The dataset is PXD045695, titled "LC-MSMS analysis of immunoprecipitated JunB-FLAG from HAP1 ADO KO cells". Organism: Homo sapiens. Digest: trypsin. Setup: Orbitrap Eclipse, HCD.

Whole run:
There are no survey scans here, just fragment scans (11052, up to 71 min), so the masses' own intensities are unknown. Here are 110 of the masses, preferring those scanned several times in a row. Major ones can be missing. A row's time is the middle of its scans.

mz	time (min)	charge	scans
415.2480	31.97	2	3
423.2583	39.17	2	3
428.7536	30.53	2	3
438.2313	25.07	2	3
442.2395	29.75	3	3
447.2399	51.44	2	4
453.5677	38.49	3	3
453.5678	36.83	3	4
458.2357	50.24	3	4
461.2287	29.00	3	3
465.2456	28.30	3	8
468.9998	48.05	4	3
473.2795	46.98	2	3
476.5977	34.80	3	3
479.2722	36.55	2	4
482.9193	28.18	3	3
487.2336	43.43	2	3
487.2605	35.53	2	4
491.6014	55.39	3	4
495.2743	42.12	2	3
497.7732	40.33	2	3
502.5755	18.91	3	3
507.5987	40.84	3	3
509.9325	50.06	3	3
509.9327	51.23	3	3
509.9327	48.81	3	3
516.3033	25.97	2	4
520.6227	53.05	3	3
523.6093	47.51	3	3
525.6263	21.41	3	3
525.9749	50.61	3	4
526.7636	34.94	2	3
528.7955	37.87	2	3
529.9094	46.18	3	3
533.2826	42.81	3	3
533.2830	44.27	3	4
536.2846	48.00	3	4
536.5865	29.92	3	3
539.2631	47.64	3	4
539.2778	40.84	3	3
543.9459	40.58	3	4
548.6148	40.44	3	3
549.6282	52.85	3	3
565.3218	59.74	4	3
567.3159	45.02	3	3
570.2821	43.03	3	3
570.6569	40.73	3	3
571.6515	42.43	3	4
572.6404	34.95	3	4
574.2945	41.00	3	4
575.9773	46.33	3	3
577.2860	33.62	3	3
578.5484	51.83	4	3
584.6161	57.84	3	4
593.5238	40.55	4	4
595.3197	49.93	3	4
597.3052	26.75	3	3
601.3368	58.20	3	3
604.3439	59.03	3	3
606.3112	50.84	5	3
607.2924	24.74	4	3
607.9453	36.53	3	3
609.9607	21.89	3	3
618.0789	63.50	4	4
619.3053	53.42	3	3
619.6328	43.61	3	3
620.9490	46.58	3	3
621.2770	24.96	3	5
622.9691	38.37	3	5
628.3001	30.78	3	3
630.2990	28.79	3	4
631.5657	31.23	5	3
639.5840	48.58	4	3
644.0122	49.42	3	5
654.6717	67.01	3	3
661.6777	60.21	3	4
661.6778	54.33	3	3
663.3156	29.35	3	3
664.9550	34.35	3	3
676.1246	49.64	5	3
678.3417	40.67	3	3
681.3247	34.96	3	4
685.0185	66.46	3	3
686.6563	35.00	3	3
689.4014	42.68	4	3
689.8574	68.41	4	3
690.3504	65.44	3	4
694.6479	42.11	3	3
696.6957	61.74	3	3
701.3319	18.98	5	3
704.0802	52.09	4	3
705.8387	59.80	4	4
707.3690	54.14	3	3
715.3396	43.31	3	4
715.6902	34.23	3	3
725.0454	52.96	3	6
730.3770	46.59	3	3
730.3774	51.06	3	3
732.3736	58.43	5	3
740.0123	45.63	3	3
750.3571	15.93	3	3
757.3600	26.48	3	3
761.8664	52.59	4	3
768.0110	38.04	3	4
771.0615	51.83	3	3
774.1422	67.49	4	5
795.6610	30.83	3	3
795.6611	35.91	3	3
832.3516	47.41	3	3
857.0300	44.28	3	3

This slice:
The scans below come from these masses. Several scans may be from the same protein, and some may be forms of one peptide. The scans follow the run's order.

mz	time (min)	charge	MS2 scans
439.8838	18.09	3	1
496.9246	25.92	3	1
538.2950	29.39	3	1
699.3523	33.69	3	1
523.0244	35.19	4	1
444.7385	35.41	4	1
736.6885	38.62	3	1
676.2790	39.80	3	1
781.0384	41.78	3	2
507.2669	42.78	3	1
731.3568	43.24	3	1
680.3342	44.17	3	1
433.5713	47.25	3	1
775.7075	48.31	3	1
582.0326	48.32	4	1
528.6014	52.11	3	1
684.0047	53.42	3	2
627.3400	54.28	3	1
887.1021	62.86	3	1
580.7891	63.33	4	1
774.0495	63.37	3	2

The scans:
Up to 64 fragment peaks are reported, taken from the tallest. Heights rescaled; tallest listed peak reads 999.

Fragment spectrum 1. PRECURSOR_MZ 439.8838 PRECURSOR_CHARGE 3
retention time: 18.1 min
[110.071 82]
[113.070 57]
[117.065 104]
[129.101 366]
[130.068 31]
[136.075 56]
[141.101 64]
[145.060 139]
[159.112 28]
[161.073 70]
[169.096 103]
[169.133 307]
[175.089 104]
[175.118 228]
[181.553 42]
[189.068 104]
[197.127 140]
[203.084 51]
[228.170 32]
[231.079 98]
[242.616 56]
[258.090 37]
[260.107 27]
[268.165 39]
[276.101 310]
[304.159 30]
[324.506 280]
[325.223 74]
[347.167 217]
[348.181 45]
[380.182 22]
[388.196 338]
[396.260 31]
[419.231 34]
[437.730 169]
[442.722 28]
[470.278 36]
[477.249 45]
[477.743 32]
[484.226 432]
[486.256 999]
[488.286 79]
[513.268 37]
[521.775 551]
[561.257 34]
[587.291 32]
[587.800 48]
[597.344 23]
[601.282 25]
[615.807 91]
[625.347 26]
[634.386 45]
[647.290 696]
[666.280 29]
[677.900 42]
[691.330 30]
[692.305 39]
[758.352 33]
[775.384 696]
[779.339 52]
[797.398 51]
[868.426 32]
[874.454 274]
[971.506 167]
What each peak is:
486.256 y8(2+)
647.290 y5
775.384 y6
521.775 y9(2+)
484.226 y4
388.196 y6(2+)
276.101 b3
169.133 internal PV-28
874.454 y7
175.118 y1
347.167 y3
437.730 y7(2+)
971.506 y8
197.127 internal PV
145.060 b2
117.065 a2
175.089 internal MA-28
189.068 internal GM
169.096 internal AP
615.807 y11(2+)
110.071 imm(H)
488.286 internal PVKY
325.223 internal PVK
161.073 internal GM-28
141.101 internal AP-28
136.075 imm(Y)
242.616 y4(2+)
203.084 internal MA
477.249 y8-18(2+)
268.165 internal APV
258.090 b3-18
758.352 y6-17
228.170 internal VK
587.291 y10(2+)
477.743 y8-17(2+)
396.260 internal APVK
260.107 internal GMA
625.347 internal PVKYH
Candidate peptides: {"SGMAPVKYHGDR": "99%"}

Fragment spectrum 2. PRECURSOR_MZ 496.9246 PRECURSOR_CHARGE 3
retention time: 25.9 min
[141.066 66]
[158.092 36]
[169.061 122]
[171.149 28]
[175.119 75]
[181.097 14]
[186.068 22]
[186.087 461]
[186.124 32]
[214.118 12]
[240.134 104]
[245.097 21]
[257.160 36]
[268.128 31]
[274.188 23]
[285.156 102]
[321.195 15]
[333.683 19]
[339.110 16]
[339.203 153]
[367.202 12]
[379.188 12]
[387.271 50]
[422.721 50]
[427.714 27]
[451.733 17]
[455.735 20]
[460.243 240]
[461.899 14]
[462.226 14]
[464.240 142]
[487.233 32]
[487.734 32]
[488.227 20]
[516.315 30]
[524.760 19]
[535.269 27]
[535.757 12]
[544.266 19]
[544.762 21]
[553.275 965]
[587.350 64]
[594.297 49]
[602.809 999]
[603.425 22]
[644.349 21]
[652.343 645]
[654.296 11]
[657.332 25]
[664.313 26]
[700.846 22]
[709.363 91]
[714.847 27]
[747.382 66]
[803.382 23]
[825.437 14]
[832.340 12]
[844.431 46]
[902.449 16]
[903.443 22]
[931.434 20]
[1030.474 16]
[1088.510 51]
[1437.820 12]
What each peak is:
602.809 y10(2+)
553.275 y9(2+)
652.343 y11(2+)
186.087 b2
460.243 y7(2+)
169.061 b2-17
285.156 b3
709.363 y12(2+)
175.119 y1
1088.510 y9-17
594.297 y10-17(2+)
257.160 a3
158.092 a2
186.124 internal NV-28
268.128 b3-17
535.269 y4
664.313 y5
274.188 y2
803.382 y6-17
700.846 y12-17(2+)
544.762 y9-17(2+)
524.760 y8(2+)
544.266 y9-18(2+)
451.733 y7-17(2+)
902.449 y7-17
214.118 internal NV
367.202 b4-17
Candidate peptides: {"ANVVGEVRETC(cam)VR": "99%"}
Likely interfering peptide: M(ox)PC(cam)AELVR/2 at m/z 496.24, with b2 245.097, y3 387.271, y4 516.315, y5 587.350, y6 747.382, y7 844.431

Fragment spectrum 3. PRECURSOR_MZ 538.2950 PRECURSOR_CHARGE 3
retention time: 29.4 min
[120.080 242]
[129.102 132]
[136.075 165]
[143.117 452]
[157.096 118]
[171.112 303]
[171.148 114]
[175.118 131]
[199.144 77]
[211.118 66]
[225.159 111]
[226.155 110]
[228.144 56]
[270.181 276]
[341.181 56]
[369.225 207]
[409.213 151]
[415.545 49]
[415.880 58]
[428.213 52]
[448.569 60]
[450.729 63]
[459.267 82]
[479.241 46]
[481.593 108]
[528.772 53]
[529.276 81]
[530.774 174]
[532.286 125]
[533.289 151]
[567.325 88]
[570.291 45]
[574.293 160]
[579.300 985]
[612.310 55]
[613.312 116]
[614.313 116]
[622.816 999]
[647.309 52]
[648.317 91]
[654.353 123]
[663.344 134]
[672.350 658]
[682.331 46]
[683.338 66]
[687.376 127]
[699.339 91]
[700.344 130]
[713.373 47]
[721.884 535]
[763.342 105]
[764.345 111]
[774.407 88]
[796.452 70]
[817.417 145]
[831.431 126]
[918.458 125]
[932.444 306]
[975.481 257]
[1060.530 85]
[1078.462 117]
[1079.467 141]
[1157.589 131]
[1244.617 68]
What each peak is:
622.816 y10(2+)
579.300 y9(2+)
672.350 y11(2+)
721.884 y12(2+)
143.117 a2
932.444 y7
171.112 b2
270.181 b3
530.774 y8(2+)
136.075 imm(Y)
409.213 y6(2+)
817.417 y6
663.344 y11-18(2+)
1157.589 y9
175.118 y1
532.286 prec-18(3+)
654.353 y5
171.148 internal VV-28
226.155 internal PK
481.593 y12(3+)
567.325 y4
1060.530 y8
199.144 internal VV
796.452 b8
1244.617 y10
448.569 y11(3+)
341.181 internal PKD
428.213 internal SPKD
713.373 y12-17(2+)
570.291 y9-18(2+)
Candidate peptides: {"GLVVSPKDYSTKYR": "99%"}

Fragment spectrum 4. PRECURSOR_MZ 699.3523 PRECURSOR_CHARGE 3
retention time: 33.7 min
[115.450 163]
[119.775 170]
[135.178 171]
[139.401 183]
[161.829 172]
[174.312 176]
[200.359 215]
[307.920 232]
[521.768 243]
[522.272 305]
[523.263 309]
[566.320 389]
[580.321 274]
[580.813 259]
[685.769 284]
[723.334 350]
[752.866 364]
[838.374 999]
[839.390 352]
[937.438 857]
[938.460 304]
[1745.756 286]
What each peak is:
838.374 y7
937.438 y8
723.334 y6
522.272 y4
580.321 b10(2+)
521.768 b9-18(2+)
Candidate peptides: {"VRIEKMSSEVVDSNPYSR": "60%"}

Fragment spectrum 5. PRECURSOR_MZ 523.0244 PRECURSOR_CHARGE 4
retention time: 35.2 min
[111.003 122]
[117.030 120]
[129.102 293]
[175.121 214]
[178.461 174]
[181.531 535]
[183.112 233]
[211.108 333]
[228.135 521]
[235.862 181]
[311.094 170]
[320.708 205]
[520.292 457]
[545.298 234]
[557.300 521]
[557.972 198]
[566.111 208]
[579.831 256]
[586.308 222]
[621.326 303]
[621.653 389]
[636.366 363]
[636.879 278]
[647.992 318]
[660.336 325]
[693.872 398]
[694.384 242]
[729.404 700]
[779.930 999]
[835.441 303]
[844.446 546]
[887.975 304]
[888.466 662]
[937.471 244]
What each peak is:
779.930 y13(2+)
729.404 y12(2+)
844.446 y14(2+)
228.135 b2
520.292 y13(3+)
693.872 y11(2+)
636.366 y10(2+)
211.108 b2-17
660.336 y5
887.975 y15(2+)
621.326 y16(3+)
835.441 y14-18(2+)
579.831 y9(2+)
545.298 y4
175.121 y1
Candidate peptides: {"LNSSETADLLKEKDEQIR": "99%"}

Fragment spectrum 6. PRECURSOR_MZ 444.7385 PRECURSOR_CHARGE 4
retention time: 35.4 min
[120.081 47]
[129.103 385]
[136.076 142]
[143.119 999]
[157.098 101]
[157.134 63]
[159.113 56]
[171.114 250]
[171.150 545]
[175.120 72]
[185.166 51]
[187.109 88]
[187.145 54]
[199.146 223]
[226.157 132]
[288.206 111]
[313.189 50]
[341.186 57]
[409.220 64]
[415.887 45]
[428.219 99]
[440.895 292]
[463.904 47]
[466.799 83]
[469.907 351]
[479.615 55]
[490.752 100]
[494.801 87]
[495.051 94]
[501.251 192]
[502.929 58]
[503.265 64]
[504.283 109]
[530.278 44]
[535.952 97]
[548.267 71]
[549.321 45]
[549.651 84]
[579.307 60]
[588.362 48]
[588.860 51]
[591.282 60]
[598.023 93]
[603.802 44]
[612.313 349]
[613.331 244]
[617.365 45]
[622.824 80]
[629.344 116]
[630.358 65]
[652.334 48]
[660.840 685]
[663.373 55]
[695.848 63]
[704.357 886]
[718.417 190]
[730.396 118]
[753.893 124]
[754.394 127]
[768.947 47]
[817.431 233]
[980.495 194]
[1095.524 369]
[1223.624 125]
Against scan 3, the neutral mass is about 163.06 Da heavier. The peaks in common include scan 3's b2. Moved by the same mass, divided by the ion's charge: scan 3's y4 to 730.396 (y5 here), y5 to 817.431 (y6 here), y6 to 980.495 (y7 here), y6(2+) to 490.752 (y7(2+) here), y7 to 1095.524 (y8 here).
What each peak is:
143.119 a2
704.357 y11(2+)
660.840 y10(2+)
171.150 internal VV-28
1095.524 y8
469.907 y11(3+)
612.313 y9(2+)
440.895 y10(3+)
171.114 b2
817.431 y6
199.146 internal VV
980.495 y7
501.251 y3
136.076 imm(Y)
226.157 internal PK
754.394 y12(2+) isotope
1223.624 y9
753.893 y12(2+)
730.396 y5
629.344 y4
490.752 y7(2+)
428.219 internal SPKD
535.952 y13(3+)
187.109 internal VS
548.267 y8(2+)
409.220 y6(2+)
503.265 y12(3+) isotope
695.848 y11-17(2+)
591.282 internal PKDYS
502.929 y12(3+)
341.186 internal PKD
159.113 internal VS-28
313.189 internal SPK
652.334 y10-17(2+)
549.321 internal TKYR
603.802 y9-17(2+)
Candidate peptides: {"GLVVSPKDYSTKYRY": "99%"}

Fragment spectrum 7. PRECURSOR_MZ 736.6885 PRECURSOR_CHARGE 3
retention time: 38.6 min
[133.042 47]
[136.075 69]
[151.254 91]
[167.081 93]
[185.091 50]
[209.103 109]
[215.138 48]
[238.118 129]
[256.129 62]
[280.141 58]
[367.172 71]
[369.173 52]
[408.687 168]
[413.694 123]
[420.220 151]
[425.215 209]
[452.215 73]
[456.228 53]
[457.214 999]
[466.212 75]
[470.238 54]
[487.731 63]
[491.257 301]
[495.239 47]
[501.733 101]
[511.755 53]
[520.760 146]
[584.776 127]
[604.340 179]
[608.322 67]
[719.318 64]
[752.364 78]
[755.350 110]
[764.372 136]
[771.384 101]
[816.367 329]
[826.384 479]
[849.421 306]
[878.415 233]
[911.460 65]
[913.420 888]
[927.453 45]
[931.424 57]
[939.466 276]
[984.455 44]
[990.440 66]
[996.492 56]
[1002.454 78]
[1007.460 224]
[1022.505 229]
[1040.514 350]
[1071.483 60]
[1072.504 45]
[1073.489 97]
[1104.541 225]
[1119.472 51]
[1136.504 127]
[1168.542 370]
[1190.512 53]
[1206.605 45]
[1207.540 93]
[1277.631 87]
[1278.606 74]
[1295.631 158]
What each peak is:
457.214 y8(2+)
913.420 y8
826.384 b9
1168.542 y11
1040.514 b11
816.367 y7
849.421 y8-64
939.466 b10
1022.505 b11-18
1104.541 y11-64
425.215 y8-64(2+)
408.687 y7(2+)
1295.631 b14
520.760 b11(2+)
238.118 internal ASP-18
584.776 y11(2+)
413.694 b9(2+)
755.350 b8
209.103 b2
167.081 internal SP-18
1277.631 b14-18
752.364 y7-64
367.172 b4
719.318 y6
256.129 internal ASP
1071.483 y10
280.141 b3
470.238 b10(2+)
511.755 b11-18(2+)
369.173 b8-18(2+)
185.091 internal SP
215.138 internal LT
984.455 y9
Candidate peptides: {"AHASPFSGALTPSAPPGPEM(ox)NR": "99%"}

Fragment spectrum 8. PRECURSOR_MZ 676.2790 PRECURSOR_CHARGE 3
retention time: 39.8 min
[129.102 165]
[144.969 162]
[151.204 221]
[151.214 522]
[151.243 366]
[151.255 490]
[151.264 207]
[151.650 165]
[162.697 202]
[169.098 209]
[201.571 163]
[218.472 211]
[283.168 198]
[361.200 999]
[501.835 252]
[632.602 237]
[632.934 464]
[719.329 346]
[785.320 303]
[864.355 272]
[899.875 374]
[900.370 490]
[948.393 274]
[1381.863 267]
What each peak is:
361.200 y2
900.370 y15(2+) isotope
632.934 y16(3+) isotope
899.875 y15(2+)
719.329 y5
785.320 y12(2+)
948.393 y16(2+)
864.355 y14(2+)
632.602 y16(3+)
Candidate peptides: {"MPAASTC(cam)C(cam)GDEKWGDWR": "90%"}

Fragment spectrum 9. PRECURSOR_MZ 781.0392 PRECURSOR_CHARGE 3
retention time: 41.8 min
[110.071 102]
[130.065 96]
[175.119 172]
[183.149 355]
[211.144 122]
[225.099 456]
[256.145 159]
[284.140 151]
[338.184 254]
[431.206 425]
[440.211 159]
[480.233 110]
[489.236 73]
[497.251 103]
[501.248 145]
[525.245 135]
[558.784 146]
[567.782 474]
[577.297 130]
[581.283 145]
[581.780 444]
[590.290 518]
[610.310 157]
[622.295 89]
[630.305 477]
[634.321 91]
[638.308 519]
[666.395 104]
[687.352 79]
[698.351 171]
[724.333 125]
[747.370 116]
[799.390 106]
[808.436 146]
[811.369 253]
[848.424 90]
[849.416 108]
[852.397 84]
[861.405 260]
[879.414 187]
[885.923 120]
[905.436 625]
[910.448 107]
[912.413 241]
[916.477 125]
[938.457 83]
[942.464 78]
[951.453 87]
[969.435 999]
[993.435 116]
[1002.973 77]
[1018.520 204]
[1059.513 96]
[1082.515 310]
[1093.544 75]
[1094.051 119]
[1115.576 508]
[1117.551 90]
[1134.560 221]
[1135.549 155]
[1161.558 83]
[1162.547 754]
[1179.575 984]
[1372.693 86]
What each peak is:
969.435 y9
1179.575 y11
1162.547 b10
905.436 y9-64
638.308 b5
590.290 y11(2+)
1115.576 y11-64
630.305 b11(2+)
225.099 b2
581.780 b10(2+)
431.206 b8-18(2+)
183.149 internal PI-28
1082.515 y10
861.405 b8-18
338.184 b3
811.369 y7
912.413 y8
1134.560 a10
1018.520 y10-64
879.414 b8
175.119 y1
256.145 internal PW-28
440.211 b8(2+)
610.310 a5
284.140 internal PW
581.283 y11-18(2+)
501.248 b4
525.245 internal PGSPW
577.297 y5
724.333 y6
211.144 internal PI
747.370 y7-64
110.071 imm(H)
1372.693 b12
1161.558 y11-18
Candidate peptides: {"SHLYHPGSPWPIGTSM(ox)SLSDR": "99%"}

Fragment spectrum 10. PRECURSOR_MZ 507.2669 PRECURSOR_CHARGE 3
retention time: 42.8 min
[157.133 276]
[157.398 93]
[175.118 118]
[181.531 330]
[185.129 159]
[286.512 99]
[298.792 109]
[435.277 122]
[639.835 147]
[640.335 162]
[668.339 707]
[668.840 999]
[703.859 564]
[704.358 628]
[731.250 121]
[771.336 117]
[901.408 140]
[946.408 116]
What each peak is:
668.840 y12(2+) isotope
668.339 y12(2+)
704.358 y13(2+) isotope
703.859 y13(2+)
157.133 a2
640.335 y11(2+) isotope
185.129 b2
639.835 y11(2+)
435.277 y3
175.118 y1
Candidate peptides: {"LAGSGEGERLDFLR": "90%"}

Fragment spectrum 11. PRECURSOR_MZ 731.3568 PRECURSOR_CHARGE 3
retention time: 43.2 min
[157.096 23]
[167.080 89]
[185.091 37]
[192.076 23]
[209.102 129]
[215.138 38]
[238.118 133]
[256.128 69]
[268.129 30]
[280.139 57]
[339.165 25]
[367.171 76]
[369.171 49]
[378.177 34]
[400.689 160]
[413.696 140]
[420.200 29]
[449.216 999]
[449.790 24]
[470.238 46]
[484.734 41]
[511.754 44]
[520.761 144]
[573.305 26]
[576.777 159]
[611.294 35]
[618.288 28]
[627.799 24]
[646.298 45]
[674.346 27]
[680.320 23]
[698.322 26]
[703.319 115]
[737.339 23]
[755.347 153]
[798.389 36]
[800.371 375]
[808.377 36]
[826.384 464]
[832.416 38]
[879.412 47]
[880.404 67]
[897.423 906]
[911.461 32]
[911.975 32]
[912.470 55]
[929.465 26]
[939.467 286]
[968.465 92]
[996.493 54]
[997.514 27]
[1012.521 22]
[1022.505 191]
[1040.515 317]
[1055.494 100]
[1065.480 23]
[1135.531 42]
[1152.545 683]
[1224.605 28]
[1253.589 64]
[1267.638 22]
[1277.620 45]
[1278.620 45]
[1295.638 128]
Against scan 7, this peptide measures about 16.00 Da lighter. Recurring here: scan 7's b8, b9, b9(2+), b10, b10(2+), b11, b11(2+) and b14. Moved by the same mass, divided by the ion's charge: that scan's y6 to 703.319, y7 to 800.371, y7(2+) to 400.689, y8 to 897.423, y8(2+) to 449.216.
What each peak is:
449.216 y8(2+)
897.423 y8
1152.545 y11
826.384 b9
800.371 y7
1040.515 b11
939.467 b10
1022.505 b11-18
400.689 y7(2+)
576.777 y11(2+)
755.347 b8
520.761 b11(2+)
413.696 b9(2+)
238.118 internal ASP-18
209.102 b2
1295.638 b14
703.319 y6
1055.494 y10
968.465 y9
167.080 internal SP-18
367.171 b4
256.128 internal ASP
880.404 y8-17
1253.589 y12
280.139 b3
369.171 b8-18(2+)
879.412 y8-18
470.238 b10(2+)
646.298 y5
1278.620 b14-18 isotope
1277.620 b14-18
511.754 b11-18(2+)
484.734 y9(2+)
215.138 internal LT
185.091 internal SP
798.389 a9
808.377 b9-18
611.294 b6
378.177 b8(2+)
420.200 y3
1224.605 b13
698.322 b7
573.305 internal PFSGAL
157.096 internal SP-28
680.320 b7-18
737.339 b8-18
1012.521 a11
1267.638 a14
Candidate peptides: {"AHASPFSGALTPSAPPGPEMNR": "99%"}

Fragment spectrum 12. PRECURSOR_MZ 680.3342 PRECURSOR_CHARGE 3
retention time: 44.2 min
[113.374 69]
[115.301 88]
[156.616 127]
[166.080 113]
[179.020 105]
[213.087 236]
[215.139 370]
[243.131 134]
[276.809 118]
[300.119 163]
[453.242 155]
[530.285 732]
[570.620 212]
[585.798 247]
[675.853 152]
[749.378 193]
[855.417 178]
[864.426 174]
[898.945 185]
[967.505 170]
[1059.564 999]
What each peak is:
1059.564 y9
530.285 y9(2+)
215.139 a2
585.798 y10-17(2+)
213.087 internal PD
749.378 y12(2+)
898.945 y15(2+)
855.417 y14(2+)
300.119 internal SPD
453.242 y7(2+)
675.853 y11(2+)
243.131 b2
Candidate peptides: {"ELSPDFYQPGPDYVKQR": "90%"}

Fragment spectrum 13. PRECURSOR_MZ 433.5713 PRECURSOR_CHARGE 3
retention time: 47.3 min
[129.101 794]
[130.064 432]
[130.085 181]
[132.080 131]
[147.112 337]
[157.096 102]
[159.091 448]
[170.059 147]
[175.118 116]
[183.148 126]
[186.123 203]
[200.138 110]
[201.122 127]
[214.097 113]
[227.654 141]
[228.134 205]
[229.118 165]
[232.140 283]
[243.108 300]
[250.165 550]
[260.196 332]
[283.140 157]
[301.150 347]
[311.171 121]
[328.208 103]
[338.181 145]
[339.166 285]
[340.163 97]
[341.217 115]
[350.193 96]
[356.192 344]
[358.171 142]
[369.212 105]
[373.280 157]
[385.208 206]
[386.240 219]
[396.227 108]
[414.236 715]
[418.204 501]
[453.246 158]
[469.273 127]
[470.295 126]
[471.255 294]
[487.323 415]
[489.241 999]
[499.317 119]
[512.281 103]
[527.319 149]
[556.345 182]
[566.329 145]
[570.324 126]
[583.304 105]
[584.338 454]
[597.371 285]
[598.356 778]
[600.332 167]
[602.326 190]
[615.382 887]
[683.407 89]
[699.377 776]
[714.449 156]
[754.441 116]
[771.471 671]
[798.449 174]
What each peak is:
489.241 y5
699.377 y7
418.204 y4
159.091 imm(W)
232.140 y2
602.326 y6
798.449 y8
600.332 b4
175.118 y1
583.304 b4-17
350.193 y7(2+)
Candidate peptides: {"WWKVPLAGEGR": "99%"}

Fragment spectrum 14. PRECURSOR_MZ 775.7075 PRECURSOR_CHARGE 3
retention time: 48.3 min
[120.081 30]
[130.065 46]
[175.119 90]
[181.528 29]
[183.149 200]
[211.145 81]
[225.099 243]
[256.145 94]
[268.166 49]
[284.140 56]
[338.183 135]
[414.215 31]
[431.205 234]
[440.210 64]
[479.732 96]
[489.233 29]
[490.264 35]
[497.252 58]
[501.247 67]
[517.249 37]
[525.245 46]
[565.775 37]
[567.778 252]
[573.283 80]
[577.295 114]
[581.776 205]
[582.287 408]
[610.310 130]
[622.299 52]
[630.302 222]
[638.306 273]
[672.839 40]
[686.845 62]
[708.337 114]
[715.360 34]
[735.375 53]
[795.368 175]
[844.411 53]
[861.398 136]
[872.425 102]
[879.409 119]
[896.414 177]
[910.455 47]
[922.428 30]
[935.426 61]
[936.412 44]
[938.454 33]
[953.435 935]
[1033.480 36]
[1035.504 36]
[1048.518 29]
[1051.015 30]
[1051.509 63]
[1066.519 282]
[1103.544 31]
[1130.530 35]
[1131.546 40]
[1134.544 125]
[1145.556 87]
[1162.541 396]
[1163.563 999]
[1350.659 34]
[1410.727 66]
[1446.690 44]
Relative to scan 9, this peptide measures about 16.00 Da lighter. Recurring here: that scan's b5, b8, b8(2+), b10, b10(2+), b11(2+), y1 and y5. Shifted by that mass: that scan's y6 to 708.337, y7 to 795.368, y8 to 896.414, y9 to 953.435, y10 to 1066.519.
What each peak is:
953.435 y9
582.287 y11(2+)
1162.541 b10
1066.519 y10
638.306 b5
225.099 b2
431.205 b8-18(2+)
630.302 b11(2+)
581.776 b10(2+)
183.149 internal PI-28
896.414 y8
795.368 y7
861.398 b8-18
338.183 b3
610.310 a5
1134.544 a10
879.409 b8
577.295 y5
708.337 y6
479.732 b9-18(2+)
256.145 internal PW-28
175.119 y1
1145.556 y11-18
211.145 internal PI
573.283 y11-18(2+)
501.247 b4
440.210 b8(2+)
1051.509 y19(2+) isotope
686.845 b12(2+)
935.426 y9-18
284.140 internal PW
844.411 y16(2+)
622.299 internal PGSPWP
268.166 internal PIG
525.245 internal PGSPW
936.412 y9-17
490.264 y4
715.360 b13(2+)
414.215 internal HLY
1051.015 y19(2+)
1048.518 y10-18
Candidate peptides: {"SHLYHPGSPWPIGTSMSLSDR": "99%"}

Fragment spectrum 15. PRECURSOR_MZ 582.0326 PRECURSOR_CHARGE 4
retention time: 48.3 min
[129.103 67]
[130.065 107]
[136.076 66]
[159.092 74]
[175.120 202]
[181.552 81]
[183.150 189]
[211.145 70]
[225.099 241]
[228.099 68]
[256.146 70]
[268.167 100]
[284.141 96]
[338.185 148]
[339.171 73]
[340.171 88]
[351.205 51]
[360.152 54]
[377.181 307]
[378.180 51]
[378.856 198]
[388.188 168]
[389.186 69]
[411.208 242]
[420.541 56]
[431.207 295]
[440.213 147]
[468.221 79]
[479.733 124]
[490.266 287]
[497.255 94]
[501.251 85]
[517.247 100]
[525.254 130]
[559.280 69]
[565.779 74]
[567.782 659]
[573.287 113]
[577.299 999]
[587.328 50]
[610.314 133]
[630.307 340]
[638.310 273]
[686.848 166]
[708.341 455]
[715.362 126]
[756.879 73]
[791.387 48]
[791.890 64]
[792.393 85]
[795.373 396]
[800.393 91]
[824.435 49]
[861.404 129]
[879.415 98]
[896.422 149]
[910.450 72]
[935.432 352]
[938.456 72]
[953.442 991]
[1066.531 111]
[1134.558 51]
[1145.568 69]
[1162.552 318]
Same neutral mass as scan 14, at another charge and at about the same time. Recurring here: that scan's y1, y4, y5, y6, y7, y8, y9 and y10.
What each peak is:
577.299 y5
953.442 y9
708.341 y6
795.373 y7
935.432 y9-18
630.307 b11(2+)
1162.552 b10
377.181 y3
431.207 b8-18(2+)
490.266 y4
638.310 b5
225.099 b2
175.120 y1
183.150 internal PI-28
388.188 b10(3+)
686.848 b12(2+)
896.422 y8
338.185 b3
440.213 b8(2+)
610.314 a5
525.254 y10-17(2+)
861.404 b8-18
715.362 b13(2+)
479.733 b9-18(2+)
573.287 y11-18(2+)
1066.531 y10
268.167 internal PIG
879.415 b8
284.141 internal PW
800.393 b15-18(2+)
501.251 b4
792.393 b7
468.221 y9-18(2+)
159.092 imm(W)
339.171 internal PGSP
756.879 b14-18(2+)
256.146 internal PW-28
211.145 internal PI
1145.568 y11-18
389.186 y7-18(2+)
136.076 imm(Y)
420.541 b11(3+)
360.152 y3-17
1134.558 a10
Candidate peptides: {"SHLYHPGSPWPIGTSMSLSDR": "99%"}

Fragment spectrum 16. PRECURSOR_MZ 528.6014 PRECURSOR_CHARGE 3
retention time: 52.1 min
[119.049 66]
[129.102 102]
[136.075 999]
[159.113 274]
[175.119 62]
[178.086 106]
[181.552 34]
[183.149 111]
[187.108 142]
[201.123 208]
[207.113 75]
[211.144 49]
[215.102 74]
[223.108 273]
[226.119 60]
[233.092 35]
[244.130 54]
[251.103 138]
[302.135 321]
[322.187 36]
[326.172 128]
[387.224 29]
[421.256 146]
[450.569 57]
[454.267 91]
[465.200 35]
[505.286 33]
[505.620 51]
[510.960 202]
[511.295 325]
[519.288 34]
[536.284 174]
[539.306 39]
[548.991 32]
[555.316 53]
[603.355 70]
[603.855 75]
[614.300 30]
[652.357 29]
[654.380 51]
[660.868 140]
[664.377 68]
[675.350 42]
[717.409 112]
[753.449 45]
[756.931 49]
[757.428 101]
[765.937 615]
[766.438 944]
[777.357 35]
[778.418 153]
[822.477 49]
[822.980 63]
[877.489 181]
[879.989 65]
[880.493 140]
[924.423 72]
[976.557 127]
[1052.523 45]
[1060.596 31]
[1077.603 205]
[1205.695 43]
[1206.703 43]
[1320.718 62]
What each peak is:
136.075 imm(Y)
207.113 a2
924.423 y6
175.119 y1
450.569 y10(3+)
1052.523 y7
675.350 y10(2+)
777.357 y5
614.300 y4
Candidate peptides: {"AYPTVKFYFYER": "99%"}
Likely interfering peptide: YSVDIPLDKTVVNKDVFR/4 at m/z 527.79, with b2 251.103, y2 322.187, y3 421.256, b4 465.200, y4 536.284, y5 664.377, y6 778.418, y7 877.489, y8 976.557, y9 1077.603, y10 1205.695

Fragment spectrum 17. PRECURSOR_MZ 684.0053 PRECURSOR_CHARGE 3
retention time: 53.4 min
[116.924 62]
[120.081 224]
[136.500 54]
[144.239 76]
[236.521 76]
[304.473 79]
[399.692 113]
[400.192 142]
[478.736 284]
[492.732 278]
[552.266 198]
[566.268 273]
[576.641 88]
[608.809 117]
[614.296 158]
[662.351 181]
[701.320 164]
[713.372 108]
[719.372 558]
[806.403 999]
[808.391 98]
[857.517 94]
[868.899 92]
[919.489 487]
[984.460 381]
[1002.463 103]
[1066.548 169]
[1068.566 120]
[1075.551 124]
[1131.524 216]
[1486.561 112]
What each peak is:
806.403 y8
719.372 y7
919.489 y9
984.460 b9
492.732 b9(2+)
566.268 b10(2+)
120.081 imm(F)
1131.524 b10
662.351 y6
1066.548 y10
701.320 b7
614.296 b6
399.692 b8(2+)
Candidate peptides: {"PGRTSDSPWFLSGSETLGR": "90%"}

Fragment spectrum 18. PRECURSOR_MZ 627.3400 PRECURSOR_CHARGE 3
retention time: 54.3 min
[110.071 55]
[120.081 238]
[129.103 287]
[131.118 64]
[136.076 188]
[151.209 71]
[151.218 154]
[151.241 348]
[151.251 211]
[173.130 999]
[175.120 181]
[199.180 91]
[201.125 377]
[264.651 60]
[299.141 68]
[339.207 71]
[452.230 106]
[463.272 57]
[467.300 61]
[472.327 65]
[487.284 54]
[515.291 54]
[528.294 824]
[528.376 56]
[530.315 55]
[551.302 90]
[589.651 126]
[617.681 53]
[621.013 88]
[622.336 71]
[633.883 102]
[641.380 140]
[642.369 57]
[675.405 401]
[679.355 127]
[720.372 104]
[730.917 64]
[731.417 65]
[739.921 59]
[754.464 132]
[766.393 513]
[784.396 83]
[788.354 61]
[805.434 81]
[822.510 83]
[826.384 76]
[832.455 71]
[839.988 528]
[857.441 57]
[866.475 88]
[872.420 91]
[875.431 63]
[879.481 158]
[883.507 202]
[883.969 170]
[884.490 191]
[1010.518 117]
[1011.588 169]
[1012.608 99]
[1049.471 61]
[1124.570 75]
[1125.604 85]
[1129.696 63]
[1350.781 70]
What each peak is:
173.130 a2
766.393 y6
201.125 b2
136.076 imm(Y)
175.120 y1
883.969 y15(2+)
879.481 y7
679.355 y5
589.651 y15(3+)
1010.518 y8
452.230 y3
551.302 y4
1124.570 y9
515.291 b5
Candidate peptides: {"ISAKDLKNMLSQVNYR": "99%"}

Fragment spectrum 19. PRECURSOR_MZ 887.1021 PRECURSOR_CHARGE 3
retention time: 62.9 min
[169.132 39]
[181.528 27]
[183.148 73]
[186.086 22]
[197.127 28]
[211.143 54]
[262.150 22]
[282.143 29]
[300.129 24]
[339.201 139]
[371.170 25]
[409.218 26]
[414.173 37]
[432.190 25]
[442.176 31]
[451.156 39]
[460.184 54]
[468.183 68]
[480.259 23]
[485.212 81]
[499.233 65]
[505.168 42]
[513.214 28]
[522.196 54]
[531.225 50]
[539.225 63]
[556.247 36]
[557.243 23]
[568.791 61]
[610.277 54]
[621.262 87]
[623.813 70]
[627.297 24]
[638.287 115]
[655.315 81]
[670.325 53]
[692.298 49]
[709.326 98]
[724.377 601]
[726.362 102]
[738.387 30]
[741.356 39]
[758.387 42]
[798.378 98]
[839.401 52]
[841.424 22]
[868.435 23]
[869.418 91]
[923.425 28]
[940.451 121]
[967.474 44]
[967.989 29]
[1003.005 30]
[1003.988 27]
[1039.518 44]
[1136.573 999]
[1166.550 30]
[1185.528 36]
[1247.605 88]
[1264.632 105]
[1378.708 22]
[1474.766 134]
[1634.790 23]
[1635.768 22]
What each peak is:
1136.573 y10
724.377 y6
339.201 internal PLQ
1474.766 y13
940.451 y8
638.287 b7-17
1264.632 y11
709.326 b8-17
1247.605 y11-17
655.315 b7
485.212 b5
183.148 internal PL-28
623.813 y11-18(2+)
468.183 b5-17
499.233 internal C(cam)PLQ
539.225 b6-17
568.791 y10(2+)
211.143 internal PL
460.184 internal PTTC(cam)
670.325 internal PTTC(cam)PL
839.401 y7
1039.518 y9
967.474 y17(2+)
169.132 internal PV-28
414.173 b4
1185.528 b12
556.247 b6
1003.005 y18(2+)
197.127 internal PV
923.425 y8-17
409.218 y3
371.170 internal NNAA
300.129 b3
480.259 y4
1634.790 y14
868.435 y15(2+)
262.150 y2
186.086 b2
Candidate peptides: {"ANNNAAVAPTTC(cam)PLQPVTDPFAFSR": "99%"}

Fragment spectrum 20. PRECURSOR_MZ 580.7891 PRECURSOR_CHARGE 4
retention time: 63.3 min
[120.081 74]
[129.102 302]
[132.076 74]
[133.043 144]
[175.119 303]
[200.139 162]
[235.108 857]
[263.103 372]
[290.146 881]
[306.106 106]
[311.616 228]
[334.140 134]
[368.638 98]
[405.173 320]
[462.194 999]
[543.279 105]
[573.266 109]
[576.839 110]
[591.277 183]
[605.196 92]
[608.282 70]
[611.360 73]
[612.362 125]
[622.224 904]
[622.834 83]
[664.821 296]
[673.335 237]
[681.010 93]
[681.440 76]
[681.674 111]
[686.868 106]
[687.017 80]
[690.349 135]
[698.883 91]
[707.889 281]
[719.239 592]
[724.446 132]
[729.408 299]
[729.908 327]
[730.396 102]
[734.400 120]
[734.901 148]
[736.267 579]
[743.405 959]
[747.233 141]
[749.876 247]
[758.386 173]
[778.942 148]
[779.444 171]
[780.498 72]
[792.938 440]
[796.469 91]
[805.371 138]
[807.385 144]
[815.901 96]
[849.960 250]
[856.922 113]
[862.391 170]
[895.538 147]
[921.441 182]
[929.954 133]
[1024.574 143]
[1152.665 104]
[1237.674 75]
What each peak is:
462.194 y4
743.405 b14(2+)
622.224 y5
290.146 y2
235.108 a2
719.239 y6-17
736.267 y6
792.938 b15(2+)
263.103 b2
405.173 y3
175.119 y1
664.821 y12-17(2+)
707.889 b13(2+)
849.960 b16(2+)
749.876 y14-17(2+)
673.335 y12(2+)
311.616 y5(2+)
591.277 b5
921.441 y17-17(2+)
758.386 y14(2+)
862.391 b8
200.139 internal AK
734.901 b14-18(2+) isotope
807.385 y15-17(2+)
133.043 imm(C(cam))
805.371 b7
690.349 b6
334.140 b3
929.954 y17(2+)
734.400 b14-18(2+)
856.922 y16-17(2+)
573.266 b5-18
368.638 y6(2+)
815.901 y15(2+)
605.196 y5-17
698.883 b13-18(2+)
622.834 b11(2+)
120.081 imm(F)
608.282 y11-17(2+)
Candidate peptides: {"DFAKEVDGLLRIGAVNC(cam)GDDR": "99%"}

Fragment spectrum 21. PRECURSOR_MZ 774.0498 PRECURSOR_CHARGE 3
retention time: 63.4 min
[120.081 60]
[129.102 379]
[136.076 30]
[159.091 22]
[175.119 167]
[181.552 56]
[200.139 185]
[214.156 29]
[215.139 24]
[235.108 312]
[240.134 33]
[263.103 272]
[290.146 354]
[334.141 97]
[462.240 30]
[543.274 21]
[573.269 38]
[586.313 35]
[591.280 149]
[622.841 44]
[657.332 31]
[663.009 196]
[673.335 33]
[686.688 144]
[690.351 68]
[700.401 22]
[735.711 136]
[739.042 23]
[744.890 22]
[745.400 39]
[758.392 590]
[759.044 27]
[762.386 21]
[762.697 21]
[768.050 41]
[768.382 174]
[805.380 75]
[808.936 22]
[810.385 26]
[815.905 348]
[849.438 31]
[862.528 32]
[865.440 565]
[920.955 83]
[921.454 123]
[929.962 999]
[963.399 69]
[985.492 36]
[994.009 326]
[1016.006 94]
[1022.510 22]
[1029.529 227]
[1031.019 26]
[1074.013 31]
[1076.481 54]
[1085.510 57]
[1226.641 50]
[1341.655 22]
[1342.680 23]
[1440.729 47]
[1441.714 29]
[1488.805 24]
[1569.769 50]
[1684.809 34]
The same neutral mass as scan 20, in a different charge state and at about the same time. Shared peaks include that scan's b6, b7, b11(2+), y1, y2, y12(2+), y14(2+) and y15(2+).
What each peak is:
758.392 y14(2+)
865.440 y16(2+)
290.146 y2
815.905 y15(2+)
994.009 y18(2+)
235.108 a2
263.103 b2
1029.529 y19(2+)
663.009 y18(3+)
200.139 internal AK
768.382 prec-17(3+)
175.119 y1
591.280 b5
686.688 y19(3+)
735.711 y20(3+)
334.141 b3
1016.006 b19(2+)
805.380 b7
963.399 y9
690.351 b6
120.081 imm(F)
1076.481 y10
1226.641 b11-18
1440.729 y13-18
622.841 b11(2+)
768.050 prec-18(3+)
573.269 b5-18
985.492 y18-17(2+)
673.335 y12(2+)
462.240 b4
1441.714 y13-17
Candidate peptides: {"DFAKEVDGLLRIGAVNC(cam)GDDR": "99%"}

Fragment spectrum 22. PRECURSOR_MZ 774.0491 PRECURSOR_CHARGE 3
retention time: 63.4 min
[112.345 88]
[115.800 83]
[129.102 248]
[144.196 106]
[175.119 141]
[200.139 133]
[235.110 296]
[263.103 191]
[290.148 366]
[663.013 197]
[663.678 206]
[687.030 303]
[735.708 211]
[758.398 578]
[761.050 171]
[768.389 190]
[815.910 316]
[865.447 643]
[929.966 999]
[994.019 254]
Same neutral mass as scan 20, at another charge and at about the same time. The peaks in common include that scan's b2, y1, y2, y14(2+) and y15(2+).
What each peak is:
929.966 b17(2+)
865.447 y16(2+)
758.398 y14(2+)
290.148 y2
815.910 y15(2+)
235.110 a2
994.019 y18(2+)
663.013 y18(3+)
263.103 b2
768.389 prec-17(3+)
175.119 y1
200.139 internal AK
Candidate peptides: {"DFAKEVDGLLRIGAVNC(cam)GDDR": "90%"}

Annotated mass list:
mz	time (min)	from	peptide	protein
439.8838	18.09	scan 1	SGMAPVKYHGDR	DNAJC10
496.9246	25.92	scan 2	ANVVGEVRETC(cam)VR	SEC16A
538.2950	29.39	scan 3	GLVVSPKDYSTKYR	TXNL4A
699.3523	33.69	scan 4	VRIEKMSSEVVDSNPYSR (uncertain)	UBA5, if the peptide is right
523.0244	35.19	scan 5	LNSSETADLLKEKDEQIR	TMF1
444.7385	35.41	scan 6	GLVVSPKDYSTKYRY	TXNL4A
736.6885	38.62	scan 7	AHASPFSGALTPSAPPGPEM(ox)NR	SEC16A
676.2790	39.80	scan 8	MPAASTC(cam)C(cam)GDEKWGDWR	SEC16A
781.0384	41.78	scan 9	SHLYHPGSPWPIGTSM(ox)SLSDR	NEO1
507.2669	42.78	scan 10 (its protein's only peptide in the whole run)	LAGSGEGERLDFLR	PGGT1B (rests on one peptide)
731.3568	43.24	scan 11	AHASPFSGALTPSAPPGPEMNR	SEC16A
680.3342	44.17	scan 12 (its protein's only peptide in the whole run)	ELSPDFYQPGPDYVKQR	JPH1 (rests on one peptide)
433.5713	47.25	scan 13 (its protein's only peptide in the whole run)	WWKVPLAGEGR	MRPL9 (rests on one peptide)
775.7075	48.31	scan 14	SHLYHPGSPWPIGTSMSLSDR	NEO1
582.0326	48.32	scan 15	SHLYHPGSPWPIGTSMSLSDR	NEO1
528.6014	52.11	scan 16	AYPTVKFYFYER	DNAJC10
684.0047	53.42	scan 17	PGRTSDSPWFLSGSETLGR	UBR5
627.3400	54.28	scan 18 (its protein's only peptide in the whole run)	ISAKDLKNMLSQVNYR	PLCG1 (rests on one peptide)
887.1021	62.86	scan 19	ANNNAAVAPTTC(cam)PLQPVTDPFAFSR	SEC16A
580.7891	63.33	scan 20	DFAKEVDGLLRIGAVNC(cam)GDDR	DNAJC10
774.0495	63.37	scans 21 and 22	DFAKEVDGLLRIGAVNC(cam)GDDR	DNAJC10

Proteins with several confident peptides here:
- Scans 1, 16, 20, 21 and 22: 3 peptides of DnaJ homolog subfamily C member 10 (DNAJC10, Q8IXB1). These scans cover residues 170-190, 209-220 and 742-753 of its 793 residues.
- Scans 2, 7, 8, 11 and 19: 4 peptides of Protein transport protein Sec16A (SEC16A, O15027). These scans cover residues 35-59, 119-140, 629-641 and 1686-1702 of its 2357 residues.
- Scans 3 and 6: 2 peptides of Thioredoxin-like protein 4A (TXNL4A, P83876). These scans cover residues 128-142 of its 142 residues.